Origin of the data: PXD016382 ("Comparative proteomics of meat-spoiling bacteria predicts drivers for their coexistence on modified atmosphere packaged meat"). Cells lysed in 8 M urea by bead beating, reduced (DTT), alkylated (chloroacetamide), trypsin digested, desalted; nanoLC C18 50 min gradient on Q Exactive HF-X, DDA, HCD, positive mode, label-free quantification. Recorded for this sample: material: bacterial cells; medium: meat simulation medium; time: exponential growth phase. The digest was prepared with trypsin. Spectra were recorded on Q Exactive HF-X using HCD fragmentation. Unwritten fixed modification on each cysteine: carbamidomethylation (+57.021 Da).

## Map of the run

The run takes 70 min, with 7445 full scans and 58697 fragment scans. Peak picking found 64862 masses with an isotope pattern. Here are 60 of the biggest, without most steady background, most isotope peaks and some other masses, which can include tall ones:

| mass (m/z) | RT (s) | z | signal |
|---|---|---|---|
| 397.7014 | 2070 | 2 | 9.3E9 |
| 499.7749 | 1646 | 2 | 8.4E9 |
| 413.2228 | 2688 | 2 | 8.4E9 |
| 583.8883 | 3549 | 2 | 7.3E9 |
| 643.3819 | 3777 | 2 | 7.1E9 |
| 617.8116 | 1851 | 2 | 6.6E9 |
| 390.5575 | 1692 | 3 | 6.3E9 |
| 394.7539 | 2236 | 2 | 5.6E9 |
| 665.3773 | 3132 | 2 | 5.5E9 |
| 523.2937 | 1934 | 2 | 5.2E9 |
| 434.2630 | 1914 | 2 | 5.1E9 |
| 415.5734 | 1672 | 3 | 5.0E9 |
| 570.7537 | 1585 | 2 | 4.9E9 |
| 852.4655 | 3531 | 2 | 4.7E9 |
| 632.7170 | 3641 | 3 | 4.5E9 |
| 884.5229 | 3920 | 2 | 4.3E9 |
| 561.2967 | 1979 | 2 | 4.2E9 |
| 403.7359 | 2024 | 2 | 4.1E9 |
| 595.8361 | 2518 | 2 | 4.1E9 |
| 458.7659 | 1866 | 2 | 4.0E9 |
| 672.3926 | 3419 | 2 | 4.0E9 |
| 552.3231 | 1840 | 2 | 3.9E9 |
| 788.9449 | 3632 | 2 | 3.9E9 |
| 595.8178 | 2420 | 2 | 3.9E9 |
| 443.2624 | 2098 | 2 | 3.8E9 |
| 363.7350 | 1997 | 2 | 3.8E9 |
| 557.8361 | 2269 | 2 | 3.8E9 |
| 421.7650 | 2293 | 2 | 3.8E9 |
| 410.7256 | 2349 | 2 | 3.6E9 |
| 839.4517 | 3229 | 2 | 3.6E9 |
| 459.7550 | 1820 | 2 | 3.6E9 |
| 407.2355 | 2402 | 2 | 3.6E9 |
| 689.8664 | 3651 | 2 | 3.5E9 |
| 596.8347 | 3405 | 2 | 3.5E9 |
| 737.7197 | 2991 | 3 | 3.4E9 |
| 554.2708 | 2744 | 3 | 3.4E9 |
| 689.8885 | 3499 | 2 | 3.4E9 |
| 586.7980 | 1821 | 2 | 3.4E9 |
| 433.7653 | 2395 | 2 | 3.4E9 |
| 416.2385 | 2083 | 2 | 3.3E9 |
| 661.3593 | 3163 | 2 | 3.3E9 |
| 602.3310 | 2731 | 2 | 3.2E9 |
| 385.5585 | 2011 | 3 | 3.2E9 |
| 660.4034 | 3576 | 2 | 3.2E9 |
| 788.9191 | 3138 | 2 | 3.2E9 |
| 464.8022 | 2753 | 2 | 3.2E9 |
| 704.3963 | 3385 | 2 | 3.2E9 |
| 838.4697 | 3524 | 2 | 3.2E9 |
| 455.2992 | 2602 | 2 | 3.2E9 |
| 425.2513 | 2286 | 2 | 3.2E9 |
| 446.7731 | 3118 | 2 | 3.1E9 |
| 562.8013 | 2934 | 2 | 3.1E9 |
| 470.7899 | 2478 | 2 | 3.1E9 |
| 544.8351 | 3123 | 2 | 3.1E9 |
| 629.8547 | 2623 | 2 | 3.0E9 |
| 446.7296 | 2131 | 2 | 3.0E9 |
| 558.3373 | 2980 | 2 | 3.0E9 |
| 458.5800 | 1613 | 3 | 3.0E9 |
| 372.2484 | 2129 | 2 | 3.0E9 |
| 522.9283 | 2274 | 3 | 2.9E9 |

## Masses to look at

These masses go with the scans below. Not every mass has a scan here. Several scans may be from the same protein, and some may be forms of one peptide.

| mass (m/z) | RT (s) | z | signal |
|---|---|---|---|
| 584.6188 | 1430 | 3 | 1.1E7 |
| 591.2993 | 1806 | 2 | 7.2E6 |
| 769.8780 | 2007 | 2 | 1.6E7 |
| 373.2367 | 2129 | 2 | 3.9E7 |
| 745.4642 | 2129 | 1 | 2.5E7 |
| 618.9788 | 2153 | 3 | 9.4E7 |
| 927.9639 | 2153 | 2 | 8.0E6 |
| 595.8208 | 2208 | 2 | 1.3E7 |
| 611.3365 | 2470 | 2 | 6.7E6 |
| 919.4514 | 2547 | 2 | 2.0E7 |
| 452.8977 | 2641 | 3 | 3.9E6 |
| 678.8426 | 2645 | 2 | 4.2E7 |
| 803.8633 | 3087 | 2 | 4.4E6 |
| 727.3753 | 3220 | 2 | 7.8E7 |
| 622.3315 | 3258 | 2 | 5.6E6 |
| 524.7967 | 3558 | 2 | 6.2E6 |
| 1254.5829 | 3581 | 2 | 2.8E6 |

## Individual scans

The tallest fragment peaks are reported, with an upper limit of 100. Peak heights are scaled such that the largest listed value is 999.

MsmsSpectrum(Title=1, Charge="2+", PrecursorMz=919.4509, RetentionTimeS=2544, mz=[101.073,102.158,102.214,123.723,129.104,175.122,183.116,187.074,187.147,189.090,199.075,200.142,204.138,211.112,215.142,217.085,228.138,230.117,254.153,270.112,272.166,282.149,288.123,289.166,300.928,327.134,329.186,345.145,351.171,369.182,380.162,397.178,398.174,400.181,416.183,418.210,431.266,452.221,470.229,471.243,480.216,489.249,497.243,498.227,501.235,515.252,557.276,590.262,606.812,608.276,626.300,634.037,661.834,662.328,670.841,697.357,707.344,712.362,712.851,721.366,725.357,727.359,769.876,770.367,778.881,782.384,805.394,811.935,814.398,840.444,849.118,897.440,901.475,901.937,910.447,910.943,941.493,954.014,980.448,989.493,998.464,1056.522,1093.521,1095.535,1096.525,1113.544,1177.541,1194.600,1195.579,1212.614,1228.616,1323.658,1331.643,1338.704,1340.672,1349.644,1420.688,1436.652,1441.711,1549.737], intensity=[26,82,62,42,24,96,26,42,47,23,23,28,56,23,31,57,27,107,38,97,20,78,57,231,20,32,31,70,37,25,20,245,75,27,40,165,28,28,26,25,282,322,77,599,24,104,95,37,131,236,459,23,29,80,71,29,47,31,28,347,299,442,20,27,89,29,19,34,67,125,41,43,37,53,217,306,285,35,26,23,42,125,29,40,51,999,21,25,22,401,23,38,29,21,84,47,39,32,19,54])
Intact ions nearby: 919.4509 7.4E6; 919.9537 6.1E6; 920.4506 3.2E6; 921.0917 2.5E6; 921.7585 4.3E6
Putative peptide: [Gln->pyro-Glu]-QVADTQVGDTITHAENR (confidence 99%)
Protein: Elongation factor 4 (lepA, A0A1D2JX39)
Explained peaks: 175.122: y1+ | 289.166: y2+ | 418.210: y3+ | 489.249: y4+ | 727.359: y6+ | 840.444: y7+ | 941.493: y8+ | 1056.522: y9+ | 1113.544: y10+ | 557.276: y10++ | 1212.614: y11+ | 606.812: y11++ | 1340.672: y12+ | 670.841: y12++ | 1441.711: y13+ | 721.366: y13++ | 778.881: y14++ | 814.398: y15++ | 211.112: b2+ | 282.149: b3+ | 397.178: b4+ | 498.227: b5+ | 725.357: b7+ | 782.384: b8+ | 998.464: b10+ | 1349.644: b13+ | 1420.688: b14+ | 1549.737: b15+ | 1095.535: y10-H2O+ | 1096.525: y10-NH3+ | 1194.600: y11-H2O+ | 1195.579: y11-NH3+ | 1323.658: y12-NH3+ | 661.834: y12-H2O++ | 662.328: y12-NH3++ | 712.362: y13-H2O++ | 712.851: y13-NH3++ | 769.876: y14-H2O++ | 770.367: y14-NH3++ | 805.394: y15-H2O++ | 480.216: b5-H2O+ | 608.276: b6-H2O+ | 707.344: b7-H2O+ | 980.448: b10-H2O+ | 1331.643: b13-H2O+ | 183.116: a2+ | 254.153: a3+ | 369.182: a4+ | 470.229: a5+ | 697.357: a7+ | 910.447: precursor-H2O++ | 910.943: precursor-NH3++ | 187.074: int(AD) | 187.147: int(TI-CO) | 189.090: int(DT-CO) | 199.075: int(DT-H2O) | 200.142: int(QV-CO) | 215.142: int(TI) | 217.085: int(DT) | 228.138: int(QV) | 230.117: int(TQ) | 270.112: int(ADT-H2O) | 288.123: int(ADT) | 327.134: int(DTQ-H2O) | 329.186: int(TQV) | 345.145: int(DTQ) | 416.183: int(ADTQ) | 101.073: Q immonium

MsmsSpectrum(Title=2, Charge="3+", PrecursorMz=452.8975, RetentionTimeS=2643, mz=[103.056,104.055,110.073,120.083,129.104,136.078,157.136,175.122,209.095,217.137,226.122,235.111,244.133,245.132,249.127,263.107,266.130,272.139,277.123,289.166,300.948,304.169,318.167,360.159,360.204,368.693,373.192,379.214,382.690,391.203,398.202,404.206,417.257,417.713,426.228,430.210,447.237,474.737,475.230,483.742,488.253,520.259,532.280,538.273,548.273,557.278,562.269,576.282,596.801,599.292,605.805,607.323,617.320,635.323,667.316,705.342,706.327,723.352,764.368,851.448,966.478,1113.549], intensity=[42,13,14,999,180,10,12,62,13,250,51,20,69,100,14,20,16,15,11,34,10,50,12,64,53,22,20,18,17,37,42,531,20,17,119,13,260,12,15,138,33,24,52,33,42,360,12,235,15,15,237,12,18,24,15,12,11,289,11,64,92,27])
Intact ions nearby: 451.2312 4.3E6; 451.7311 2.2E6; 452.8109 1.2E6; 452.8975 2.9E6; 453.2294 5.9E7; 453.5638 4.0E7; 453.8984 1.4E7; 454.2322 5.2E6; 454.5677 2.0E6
Putative peptide: HQLLDSMDLER (confidence 90%)
Protein: Elongation factor 4 (lepA, A0A1D2JX39)
Explained peaks: 175.122: y1+ | 417.257: y3+ | 532.280: y4+ | 266.130: b2+ | 379.214: b3+ | 607.323: b5+ | 304.169: b5++ | 404.206: b7-H2O++ | 104.055: M immonium | 110.073: H immonium
Looks chimeric with: FPFDKFESANR/3 at m/z 453.23, with 245.132: b2+ | 289.166: y2+ | 360.204: y3+ | 447.237: y4+ | 576.282: y5+ | 723.352: y6+ | 851.448: y7+ | 966.478: y8+ | 1113.549: y9+

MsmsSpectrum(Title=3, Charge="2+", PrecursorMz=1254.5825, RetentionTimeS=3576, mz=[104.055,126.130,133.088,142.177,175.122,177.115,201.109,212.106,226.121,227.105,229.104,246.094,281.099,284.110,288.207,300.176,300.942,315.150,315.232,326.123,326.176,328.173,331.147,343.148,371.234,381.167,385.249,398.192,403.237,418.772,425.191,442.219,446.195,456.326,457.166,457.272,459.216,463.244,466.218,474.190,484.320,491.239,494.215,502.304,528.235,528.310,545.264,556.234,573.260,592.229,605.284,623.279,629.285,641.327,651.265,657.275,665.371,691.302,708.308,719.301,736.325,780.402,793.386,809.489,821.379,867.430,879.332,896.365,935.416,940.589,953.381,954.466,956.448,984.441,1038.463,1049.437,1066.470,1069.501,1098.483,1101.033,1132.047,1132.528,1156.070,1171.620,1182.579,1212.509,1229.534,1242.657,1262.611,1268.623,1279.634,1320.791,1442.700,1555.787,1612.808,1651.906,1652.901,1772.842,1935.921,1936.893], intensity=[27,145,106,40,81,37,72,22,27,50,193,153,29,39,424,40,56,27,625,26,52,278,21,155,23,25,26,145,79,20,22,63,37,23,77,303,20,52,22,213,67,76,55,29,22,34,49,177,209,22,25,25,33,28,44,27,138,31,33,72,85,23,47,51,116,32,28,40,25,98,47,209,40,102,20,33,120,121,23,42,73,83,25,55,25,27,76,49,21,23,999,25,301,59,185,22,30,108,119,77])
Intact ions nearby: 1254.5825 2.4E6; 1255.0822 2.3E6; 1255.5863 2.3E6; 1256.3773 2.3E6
Putative peptide: MNPMVYCGLYPIDSSDYVDLR (confidence 98%)
Protein: Elongation factor 4 (lepA, A0A1D2JX39)
Explained peaks: 175.122: y1+ | 288.207: y2+ | 403.237: y3+ | 502.304: y4+ | 665.371: y5+ | 780.402: y6+ | 867.430: y7+ | 954.466: y8+ | 1069.501: y9+ | 1182.579: y10+ | 1279.634: y11+ | 1442.700: y12+ | 1555.787: y13+ | 1612.808: y14+ | 1772.842: y15+ | 1935.921: y16+ | 1132.047: y19++ | 246.094: b2+ | 343.148: b3+ | 474.190: b4+ | 573.260: b5+ | 736.325: b6+ | 896.365: b7+ | 953.381: b8+ | 1066.470: b9+ | 1229.534: b10+ | 1262.611: y11-NH3+ | 326.123: b3-NH3+ | 457.166: b4-NH3+ | 556.234: b5-NH3+ | 719.301: b6-NH3+ | 879.332: b7-NH3+ | 1049.437: b9-NH3+ | 1212.509: b10-NH3+ | 315.150: a3+ | 446.195: a4+ | 545.264: a5+ | 201.109: int(PM-CO) | 212.106: int(NP) | 229.104: int(PM) | 326.176: int(PID) | 328.173: int(PMV) | 331.147: int(CGL) | 442.219: int(NPMV) | 491.239: int(PMVY) | 494.215: int(YCGL) | 104.055: M immonium

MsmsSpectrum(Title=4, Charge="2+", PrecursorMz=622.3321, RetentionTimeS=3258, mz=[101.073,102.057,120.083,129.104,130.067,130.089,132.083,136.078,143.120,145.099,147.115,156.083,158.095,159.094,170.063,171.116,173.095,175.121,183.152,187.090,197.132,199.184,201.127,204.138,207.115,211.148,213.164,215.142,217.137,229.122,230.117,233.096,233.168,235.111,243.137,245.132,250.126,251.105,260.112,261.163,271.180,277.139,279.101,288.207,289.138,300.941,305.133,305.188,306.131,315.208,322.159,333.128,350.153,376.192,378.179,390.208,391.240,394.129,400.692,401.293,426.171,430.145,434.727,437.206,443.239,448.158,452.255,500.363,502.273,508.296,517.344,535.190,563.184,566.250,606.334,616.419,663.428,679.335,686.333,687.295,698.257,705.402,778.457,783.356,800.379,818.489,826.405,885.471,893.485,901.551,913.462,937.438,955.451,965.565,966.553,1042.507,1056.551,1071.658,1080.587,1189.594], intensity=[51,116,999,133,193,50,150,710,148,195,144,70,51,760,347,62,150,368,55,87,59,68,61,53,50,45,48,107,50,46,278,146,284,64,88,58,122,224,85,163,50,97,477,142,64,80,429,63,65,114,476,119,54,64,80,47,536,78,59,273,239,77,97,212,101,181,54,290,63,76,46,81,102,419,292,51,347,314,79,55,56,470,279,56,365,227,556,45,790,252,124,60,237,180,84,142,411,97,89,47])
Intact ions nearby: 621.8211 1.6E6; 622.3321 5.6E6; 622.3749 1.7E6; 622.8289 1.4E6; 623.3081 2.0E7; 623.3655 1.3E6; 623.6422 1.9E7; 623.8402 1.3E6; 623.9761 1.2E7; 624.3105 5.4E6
Putative peptide: YDFLVSQPFK (confidence 99%)
Protein: 5-bromo-4-chloroindolyl phosphate hydrolysis protein (BTBSAS_110110, A0A291BZH7)
Explained peaks: 147.115: y1+ | 391.240: y3+ | 606.334: y5+ | 705.402: y6+ | 818.489: y7+ | 965.565: y8+ | 1080.587: y9+ | 279.101: b2+ | 426.171: b3+ | 129.104: y1-H2O+ | 130.089: y1-NH3+ | 502.273: y4-NH3+ | 251.105: a2+ | 376.192: int(DFL) | 101.073: Q immonium | 120.083: F immonium | 136.078: Y immonium
Looks chimeric with: LTNHGYNIEFIEMMR/3 at m/z 623.31, with 175.121: y1+ | 215.142: b2+ | 437.206: y3+ | 566.250: y4+ | 679.335: y5+ | 686.333: b6+ | 800.379: b7+ | 826.405: y6+ | 913.462: b8+ | 955.451: y7+ | 1042.507: b9+

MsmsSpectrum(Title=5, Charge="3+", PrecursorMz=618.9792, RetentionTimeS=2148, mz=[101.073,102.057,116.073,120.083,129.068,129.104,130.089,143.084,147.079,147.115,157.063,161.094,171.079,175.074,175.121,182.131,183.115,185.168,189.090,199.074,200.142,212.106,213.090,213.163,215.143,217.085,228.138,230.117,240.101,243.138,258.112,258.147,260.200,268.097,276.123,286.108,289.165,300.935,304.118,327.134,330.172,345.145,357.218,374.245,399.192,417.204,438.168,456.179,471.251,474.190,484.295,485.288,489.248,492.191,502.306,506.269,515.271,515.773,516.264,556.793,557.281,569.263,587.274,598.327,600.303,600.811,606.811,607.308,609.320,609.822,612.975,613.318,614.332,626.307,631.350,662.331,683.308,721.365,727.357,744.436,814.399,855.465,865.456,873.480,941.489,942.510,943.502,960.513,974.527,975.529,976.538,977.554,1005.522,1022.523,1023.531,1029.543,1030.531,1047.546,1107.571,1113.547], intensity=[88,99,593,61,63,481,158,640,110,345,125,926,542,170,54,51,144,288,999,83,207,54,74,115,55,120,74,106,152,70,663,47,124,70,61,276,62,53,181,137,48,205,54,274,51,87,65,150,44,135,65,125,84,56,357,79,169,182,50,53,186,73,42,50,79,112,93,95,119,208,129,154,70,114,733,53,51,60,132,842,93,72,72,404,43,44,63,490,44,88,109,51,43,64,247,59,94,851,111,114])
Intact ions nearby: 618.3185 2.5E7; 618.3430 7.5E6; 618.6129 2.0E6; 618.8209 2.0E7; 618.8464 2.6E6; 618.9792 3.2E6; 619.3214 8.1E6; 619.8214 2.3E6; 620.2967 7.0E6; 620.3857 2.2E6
Against scan 1, the neutral mass is about 17.03 Da heavier. The peaks in common include that scan's y2+, y4+, y6+, y8+, y10+, y11++, y13++ and y15++. Shifted by that mass: scan 1's b2+ to 228.138.
Putative peptide: QVADTQVGDTITHAENR (confidence 90%)
Protein: Elongation factor 4 (lepA, A0A1D2JX39)
Explained peaks: 175.121: y1+ | 289.165: y2+ | 489.248: y4+ | 626.307: y5+ | 727.357: y6+ | 941.489: y8+ | 471.251: y8++ | 1113.547: y10+ | 606.811: y11++ | 721.365: y13++ | 814.399: y15++ | 228.138: b2+ | 662.331: y12-NH3++ | 101.073: a1+ | 200.142: a2+ | 612.975: precursor-H2O+++ | 102.057: E immonium | 607.308: y11++ isotope

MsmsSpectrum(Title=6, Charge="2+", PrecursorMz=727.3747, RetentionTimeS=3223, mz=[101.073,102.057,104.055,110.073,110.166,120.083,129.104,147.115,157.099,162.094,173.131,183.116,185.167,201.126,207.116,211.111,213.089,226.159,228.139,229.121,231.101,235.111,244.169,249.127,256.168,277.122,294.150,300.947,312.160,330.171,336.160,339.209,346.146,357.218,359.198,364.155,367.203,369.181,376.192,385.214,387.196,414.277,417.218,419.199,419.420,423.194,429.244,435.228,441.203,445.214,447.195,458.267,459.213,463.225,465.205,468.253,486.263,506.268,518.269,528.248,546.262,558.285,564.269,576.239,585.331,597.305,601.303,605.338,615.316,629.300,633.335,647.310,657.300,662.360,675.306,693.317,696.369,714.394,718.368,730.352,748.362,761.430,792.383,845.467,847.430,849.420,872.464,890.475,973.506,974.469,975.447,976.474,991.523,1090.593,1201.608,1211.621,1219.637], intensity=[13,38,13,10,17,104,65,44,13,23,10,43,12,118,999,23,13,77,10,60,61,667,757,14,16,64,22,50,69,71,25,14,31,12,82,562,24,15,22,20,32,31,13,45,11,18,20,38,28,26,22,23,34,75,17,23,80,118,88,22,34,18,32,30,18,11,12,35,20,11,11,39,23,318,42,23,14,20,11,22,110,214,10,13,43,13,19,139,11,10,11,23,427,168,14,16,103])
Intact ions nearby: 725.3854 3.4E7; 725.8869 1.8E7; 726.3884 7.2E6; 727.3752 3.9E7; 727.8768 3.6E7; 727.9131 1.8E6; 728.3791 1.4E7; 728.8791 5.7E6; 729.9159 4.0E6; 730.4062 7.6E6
Putative peptide: SFEVTEVGVFDPK (confidence 99%)
Protein: Elongation factor 4 (lepA, A0A1D2JX39)
Explained peaks: 147.115: y1+ | 244.169: y2+ | 359.198: y3+ | 506.268: y4+ | 605.338: y5+ | 662.360: y6+ | 761.430: y7+ | 890.475: y8+ | 991.523: y9+ | 1090.593: y10+ | 1219.637: y11+ | 235.111: b2+ | 364.155: b3+ | 463.225: b4+ | 564.269: b5+ | 693.317: b6+ | 792.383: b7+ | 129.104: y1-H2O+ | 226.159: y2-H2O+ | 872.464: y8-H2O+ | 973.506: y9-H2O+ | 346.146: b3-H2O+ | 445.214: b4-H2O+ | 546.262: b5-H2O+ | 675.306: b6-H2O+ | 207.116: a2+ | 336.160: a3+ | 435.228: a4+ | 718.368: precursor-H2O++ | 157.099: int(VG) | 173.131: int(VT-CO) | 183.116: int(VT-H2O) | 201.126: int(VT) | 211.111: int(EV-H2O) | 213.089: int(DP) | 229.121: int(EV) | 231.101: int(TE) | 249.127: int(FE-CO) | 256.168: int(VGV) | 277.122: int(FE) | 312.160: int(EVT-H2O) | 330.171: int(EVT) | 376.192: int(FEV) | 385.214: int(EVGV) | 387.196: int(TEVG) | 419.199: int(GVFD) | 459.213: int(EVTE) | 102.057: E immonium | 120.083: F immonium

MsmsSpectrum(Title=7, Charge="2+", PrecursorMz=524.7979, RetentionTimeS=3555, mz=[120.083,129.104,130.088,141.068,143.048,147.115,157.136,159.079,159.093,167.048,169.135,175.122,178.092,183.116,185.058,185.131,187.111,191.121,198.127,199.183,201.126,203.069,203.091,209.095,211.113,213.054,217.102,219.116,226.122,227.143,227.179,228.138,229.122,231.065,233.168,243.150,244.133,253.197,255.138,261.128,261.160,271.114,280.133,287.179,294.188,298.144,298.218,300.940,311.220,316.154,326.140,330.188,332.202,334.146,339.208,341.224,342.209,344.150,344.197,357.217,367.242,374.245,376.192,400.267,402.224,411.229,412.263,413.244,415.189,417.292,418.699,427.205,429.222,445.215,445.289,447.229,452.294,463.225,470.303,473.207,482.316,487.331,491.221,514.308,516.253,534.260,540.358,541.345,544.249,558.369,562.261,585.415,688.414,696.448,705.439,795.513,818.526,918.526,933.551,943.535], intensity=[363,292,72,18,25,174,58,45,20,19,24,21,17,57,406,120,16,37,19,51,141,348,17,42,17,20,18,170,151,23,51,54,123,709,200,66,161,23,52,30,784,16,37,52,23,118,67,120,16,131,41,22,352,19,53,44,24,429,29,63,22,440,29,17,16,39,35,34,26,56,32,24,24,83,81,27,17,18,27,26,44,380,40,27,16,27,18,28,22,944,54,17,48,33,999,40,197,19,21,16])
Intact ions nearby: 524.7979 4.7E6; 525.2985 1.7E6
Putative peptide: DDLFALLNK (confidence 99%)
Protein: 5-bromo-4-chloroindolyl phosphate hydrolysis protein (BTBSAS_110110, A0A291BZH7)
Explained peaks: 147.115: y1+ | 261.160: y2+ | 374.245: y3+ | 487.331: y4+ | 558.369: y5+ | 705.439: y6+ | 818.526: y7+ | 933.551: y8+ | 231.065: b2+ | 344.150: b3+ | 491.221: b4+ | 562.261: b5+ | 129.104: y1-H2O+ | 130.088: y1-NH3+ | 243.150: y2-H2O+ | 244.133: y2-NH3+ | 357.217: y3-NH3+ | 470.303: y4-NH3+ | 541.345: y5-NH3+ | 688.414: y6-NH3+ | 213.054: b2-H2O+ | 326.140: b3-H2O+ | 473.207: b4-H2O+ | 544.249: b5-H2O+ | 203.069: a2+ | 316.154: a3+ | 463.225: a4+ | 534.260: a5+ | 157.136: int(AL-CO) | 185.131: int(AL) | 191.121: int(FA-CO) | 199.183: int(LL-CO) | 201.126: int(DL-CO) | 219.116: int(FA) | 227.179: int(LL) | 228.138: int(LN) | 229.122: int(DL) | 298.218: int(ALL) | 332.202: int(LFA) | 341.224: int(LLN) | 376.192: int(DLF) | 412.263: int(ALLN) | 445.289: int(LFAL) | 447.229: int(DLFA) | 120.083: F immonium

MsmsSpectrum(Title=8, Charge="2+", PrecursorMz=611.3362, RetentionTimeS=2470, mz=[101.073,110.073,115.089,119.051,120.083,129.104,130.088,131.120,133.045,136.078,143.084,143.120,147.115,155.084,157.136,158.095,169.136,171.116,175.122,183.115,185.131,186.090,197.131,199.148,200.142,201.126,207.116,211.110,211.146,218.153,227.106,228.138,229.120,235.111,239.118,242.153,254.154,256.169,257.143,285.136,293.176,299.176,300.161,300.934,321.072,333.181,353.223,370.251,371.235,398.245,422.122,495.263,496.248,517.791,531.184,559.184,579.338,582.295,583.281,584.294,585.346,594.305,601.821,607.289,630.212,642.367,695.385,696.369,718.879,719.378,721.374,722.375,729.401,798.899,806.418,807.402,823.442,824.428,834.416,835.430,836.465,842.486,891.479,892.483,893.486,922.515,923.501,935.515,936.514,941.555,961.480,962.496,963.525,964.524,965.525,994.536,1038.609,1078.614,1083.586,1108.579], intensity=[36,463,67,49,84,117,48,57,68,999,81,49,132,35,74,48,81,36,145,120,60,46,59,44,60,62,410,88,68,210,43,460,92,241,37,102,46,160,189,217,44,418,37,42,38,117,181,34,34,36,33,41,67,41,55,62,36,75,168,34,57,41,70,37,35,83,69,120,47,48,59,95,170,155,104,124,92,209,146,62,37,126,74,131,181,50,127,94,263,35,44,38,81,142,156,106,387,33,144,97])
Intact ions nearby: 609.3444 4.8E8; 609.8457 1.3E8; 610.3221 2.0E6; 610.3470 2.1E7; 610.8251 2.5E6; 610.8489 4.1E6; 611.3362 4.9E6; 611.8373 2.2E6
Putative peptide: LNAVQLSYN[Deamidated]AK (confidence 99%)
Protein: Elongation factor 4 (lepA, A0A1D2JX39)
Explained peaks: 147.115: y1+ | 218.153: y2+ | 333.181: y3+ | 496.248: y4+ | 583.281: y5+ | 696.369: y6+ | 824.428: y7+ | 923.501: y8+ | 994.536: y9+ | 1108.579: y10+ | 228.138: b2+ | 299.176: b3+ | 398.245: b4+ | 129.104: y1-H2O+ | 130.088: y1-NH3+ | 201.126: y2-NH3+ | 806.418: y7-H2O+ | 807.402: y7-NH3+ | 211.110: b2-NH3+ | 200.142: a2+ | 370.251: a4+ | 101.073: Q immonium | 136.078: Y immonium

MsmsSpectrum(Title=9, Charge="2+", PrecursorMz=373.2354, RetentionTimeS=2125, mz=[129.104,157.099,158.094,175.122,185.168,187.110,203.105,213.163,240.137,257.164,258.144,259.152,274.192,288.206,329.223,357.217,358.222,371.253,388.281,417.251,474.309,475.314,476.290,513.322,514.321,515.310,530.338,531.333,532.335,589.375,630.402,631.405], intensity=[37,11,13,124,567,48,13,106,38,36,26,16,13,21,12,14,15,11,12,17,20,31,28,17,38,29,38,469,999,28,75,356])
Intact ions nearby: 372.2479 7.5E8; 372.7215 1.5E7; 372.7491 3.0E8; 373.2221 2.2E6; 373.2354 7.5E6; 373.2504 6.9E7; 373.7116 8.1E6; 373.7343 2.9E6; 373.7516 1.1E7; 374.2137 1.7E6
Putative peptide: GVITSIR (confidence 90%)
Protein: Elongation factor 4 (lepA, A0A1D2JX39)
Explained peaks: 175.122: y1+ | 288.206: y2+ | 476.290: y4+ | 589.375: y5+ | 157.099: b2+ | 158.094: y1-NH3+ | 129.104: a2+
Looks chimeric with: IVGSLVR/2 at m/z 372.25, with 213.163: b2+ | 274.192: y2+ | 357.217: b4+ | 474.309: y4+ | 531.333: y5+ | 630.402: y6+

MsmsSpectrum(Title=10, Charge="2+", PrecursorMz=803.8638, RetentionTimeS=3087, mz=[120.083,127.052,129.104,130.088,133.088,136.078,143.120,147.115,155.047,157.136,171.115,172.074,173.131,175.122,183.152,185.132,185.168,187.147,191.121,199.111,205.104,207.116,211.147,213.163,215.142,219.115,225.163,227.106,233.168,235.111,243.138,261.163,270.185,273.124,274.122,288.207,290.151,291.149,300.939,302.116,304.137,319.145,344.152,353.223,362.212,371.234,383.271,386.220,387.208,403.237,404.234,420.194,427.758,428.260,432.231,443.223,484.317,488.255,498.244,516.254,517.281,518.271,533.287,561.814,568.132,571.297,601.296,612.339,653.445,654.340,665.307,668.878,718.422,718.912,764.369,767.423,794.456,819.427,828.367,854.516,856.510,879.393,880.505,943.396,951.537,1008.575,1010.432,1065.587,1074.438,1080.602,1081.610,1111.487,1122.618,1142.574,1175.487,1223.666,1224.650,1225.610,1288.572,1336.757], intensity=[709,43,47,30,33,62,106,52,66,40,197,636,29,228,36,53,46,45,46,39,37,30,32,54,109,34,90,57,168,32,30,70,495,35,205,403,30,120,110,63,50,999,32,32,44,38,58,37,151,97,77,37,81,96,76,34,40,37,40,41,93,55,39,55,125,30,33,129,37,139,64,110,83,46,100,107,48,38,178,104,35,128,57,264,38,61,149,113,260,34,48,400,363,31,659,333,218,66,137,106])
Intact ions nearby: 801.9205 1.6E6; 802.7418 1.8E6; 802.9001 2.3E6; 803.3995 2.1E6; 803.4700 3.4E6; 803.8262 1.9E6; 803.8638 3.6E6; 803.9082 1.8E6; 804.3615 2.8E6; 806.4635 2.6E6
Putative peptide: GNFITMDYM[Oxidation]DDIR (confidence 90%)
Protein: Elongation factor 4 (lepA, A0A1D2JX39)
Explained peaks: 175.122: y1+ | 288.207: y2+ | 403.237: y3+ | 665.307: y5+ | 828.367: y6+ | 943.396: y7+ | 1074.438: y8+ | 1175.487: y9+ | 1288.572: y10+ | 172.074: b2+ | 319.145: b3+ | 432.231: b4+ | 764.369: y6-CH4SO+ | 879.393: y7-CH4SO+ | 1111.487: y9-CH4SO+ | 155.047: b2-NH3+ | 302.116: b3-NH3+ | 516.254: b5-NH3+ | 291.149: a3+ | 404.234: a4+ | 187.147: int(IT-CO) | 215.142: int(IT) | 233.168: int(FI-CO) | 261.163: int(FI) | 344.152: int(DDI) | 362.212: int(FIT) | 120.083: F immonium | 136.078: Y immonium
Looks chimeric with: GIVLTGGGALLHNIDR/2 at m/z 803.47, with 171.115: b2+ | 270.185: b3+ | 290.151: y2+ | 383.271: b4+ | 484.317: b5+ | 517.281: y4+ | 654.340: y5+ | 767.423: y6+ | 1008.575: y9+ | 1122.618: y11+ | 1223.666: y12+ | 1336.757: y13+

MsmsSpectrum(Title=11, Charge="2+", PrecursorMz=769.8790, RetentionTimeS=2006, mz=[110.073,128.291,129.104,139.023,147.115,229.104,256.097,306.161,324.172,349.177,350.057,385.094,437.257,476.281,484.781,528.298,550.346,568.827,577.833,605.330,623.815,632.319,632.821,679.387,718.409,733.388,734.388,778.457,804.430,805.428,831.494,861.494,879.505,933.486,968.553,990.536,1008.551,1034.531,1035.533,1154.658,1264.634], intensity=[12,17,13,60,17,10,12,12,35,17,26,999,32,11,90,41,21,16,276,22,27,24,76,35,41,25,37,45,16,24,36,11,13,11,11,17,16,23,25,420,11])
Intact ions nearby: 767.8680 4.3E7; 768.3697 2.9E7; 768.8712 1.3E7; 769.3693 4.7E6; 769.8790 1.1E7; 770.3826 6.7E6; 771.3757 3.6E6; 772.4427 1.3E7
Putative peptide: DEKMTNTLVETEK with an M+1 precursor (confidence 35%) or DEKMTN[Deamidated]TLVETEK (confidence 10%)
Either deamidation, or the instrument picked a heavier isotope.
Protein: 5-bromo-4-chloroindolyl phosphate hydrolysis protein (BTBSAS_110110, A0A291BZH7), if the peptide is right
Explained peaks, assuming the first: 147.115: y1+ | 718.409: y6+ | 933.486: y8+ | 1034.531: y9+ | 1035.533: y9+ isotope

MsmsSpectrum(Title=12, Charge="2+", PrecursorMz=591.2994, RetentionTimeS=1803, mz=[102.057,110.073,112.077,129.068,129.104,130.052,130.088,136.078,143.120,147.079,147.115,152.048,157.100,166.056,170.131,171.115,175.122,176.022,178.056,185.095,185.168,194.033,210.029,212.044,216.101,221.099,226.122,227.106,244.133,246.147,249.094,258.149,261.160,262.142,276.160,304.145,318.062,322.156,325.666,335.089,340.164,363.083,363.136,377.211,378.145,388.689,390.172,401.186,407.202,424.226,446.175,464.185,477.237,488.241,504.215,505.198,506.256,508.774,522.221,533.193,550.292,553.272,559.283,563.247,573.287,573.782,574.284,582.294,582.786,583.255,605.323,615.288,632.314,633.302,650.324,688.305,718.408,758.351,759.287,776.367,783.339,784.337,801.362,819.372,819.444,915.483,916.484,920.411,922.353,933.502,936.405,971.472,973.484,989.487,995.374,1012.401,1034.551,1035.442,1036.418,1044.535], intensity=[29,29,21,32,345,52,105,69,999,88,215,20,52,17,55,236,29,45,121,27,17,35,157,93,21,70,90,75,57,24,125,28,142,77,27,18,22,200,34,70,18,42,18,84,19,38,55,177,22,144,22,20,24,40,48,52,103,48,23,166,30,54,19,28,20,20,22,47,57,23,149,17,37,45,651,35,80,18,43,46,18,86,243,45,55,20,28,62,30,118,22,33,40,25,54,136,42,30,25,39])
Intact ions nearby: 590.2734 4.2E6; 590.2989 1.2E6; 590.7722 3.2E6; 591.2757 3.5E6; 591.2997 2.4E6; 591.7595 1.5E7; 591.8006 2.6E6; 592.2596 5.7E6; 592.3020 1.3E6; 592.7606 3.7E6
Putative peptide: M[Oxidation]TNTLVETEK (confidence 99%)
Protein: 5-bromo-4-chloroindolyl phosphate hydrolysis protein (BTBSAS_110110, A0A291BZH7)
Explained peaks: 147.115: y1+ | 276.160: y2+ | 377.211: y3+ | 506.256: y4+ | 605.323: y5+ | 718.408: y6+ | 933.502: y8+ | 1034.551: y9+ | 249.094: b2+ | 363.136: b3+ | 464.185: b4+ | 129.104: y1-H2O+ | 130.088: y1-NH3+ | 258.149: y2-H2O+ | 488.241: y4-H2O+ | 915.483: y8-H2O+ | 916.484: y8-NH3+ | 508.774: y9-H2O++ | 185.095: b2-CH4SO+ | 446.175: b4-H2O+ | 221.099: a2+ | 582.294: precursor-H2O++ | 582.786: precursor-NH3++ | 102.057: E immonium

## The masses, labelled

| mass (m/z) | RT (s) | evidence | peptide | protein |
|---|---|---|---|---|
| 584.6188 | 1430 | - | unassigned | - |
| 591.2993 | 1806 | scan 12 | M[Oxidation]TNTLVETEK | 5-bromo-4-chloroindolyl phosphate hydrolysis protein (A0A291BZH7) |
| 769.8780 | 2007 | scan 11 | DEKMTNTLVETEK with an M+1 precursor (only a guess) | 5-bromo-4-chloroindolyl phosphate hydrolysis protein (A0A291BZH7), if the peptide is right |
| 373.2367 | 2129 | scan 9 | GVITSIR | lepA |
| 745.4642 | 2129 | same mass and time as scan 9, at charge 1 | GVITSIR | lepA |
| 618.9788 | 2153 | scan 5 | QVADTQVGDTITHAENR | lepA |
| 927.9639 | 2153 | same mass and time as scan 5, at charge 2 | QVADTQVGDTITHAENR | lepA |
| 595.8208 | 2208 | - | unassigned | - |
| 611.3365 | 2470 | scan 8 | LNAVQLSYN[Deamidated]AK | lepA |
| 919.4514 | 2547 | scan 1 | [Gln->pyro-Glu]-QVADTQVGDTITHAENR | lepA |
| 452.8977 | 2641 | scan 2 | HQLLDSMDLER | lepA |
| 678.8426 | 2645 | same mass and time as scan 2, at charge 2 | HQLLDSMDLER | lepA |
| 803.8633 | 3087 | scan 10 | GNFITMDYM[Oxidation]DDIR | lepA |
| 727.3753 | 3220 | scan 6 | SFEVTEVGVFDPK | lepA |
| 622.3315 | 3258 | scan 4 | YDFLVSQPFK | 5-bromo-4-chloroindolyl phosphate hydrolysis protein (A0A291BZH7) |
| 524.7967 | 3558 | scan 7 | DDLFALLNK | 5-bromo-4-chloroindolyl phosphate hydrolysis protein (A0A291BZH7) |
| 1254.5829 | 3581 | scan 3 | MNPMVYCGLYPIDSSDYVDLR | lepA |

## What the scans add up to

- Scans 1, 2, 3, 5, 6, 8, 9 and 10: 7 peptides of Elongation factor 4 (lepA, A0A1D2JX39). These scans cover residues 47-57, 65-75, 214-220, 240-252, 273-289, 300-320 and 436-448 of its 610 residues.
- Scans 4, 7 and 12: 3 peptides of 5-bromo-4-chloroindolyl phosphate hydrolysis protein (BTBSAS_110110, A0A291BZH7). These scans cover residues 145-154, 158-167 and 178-186 of its 209 residues. Scan 11 may belong here too.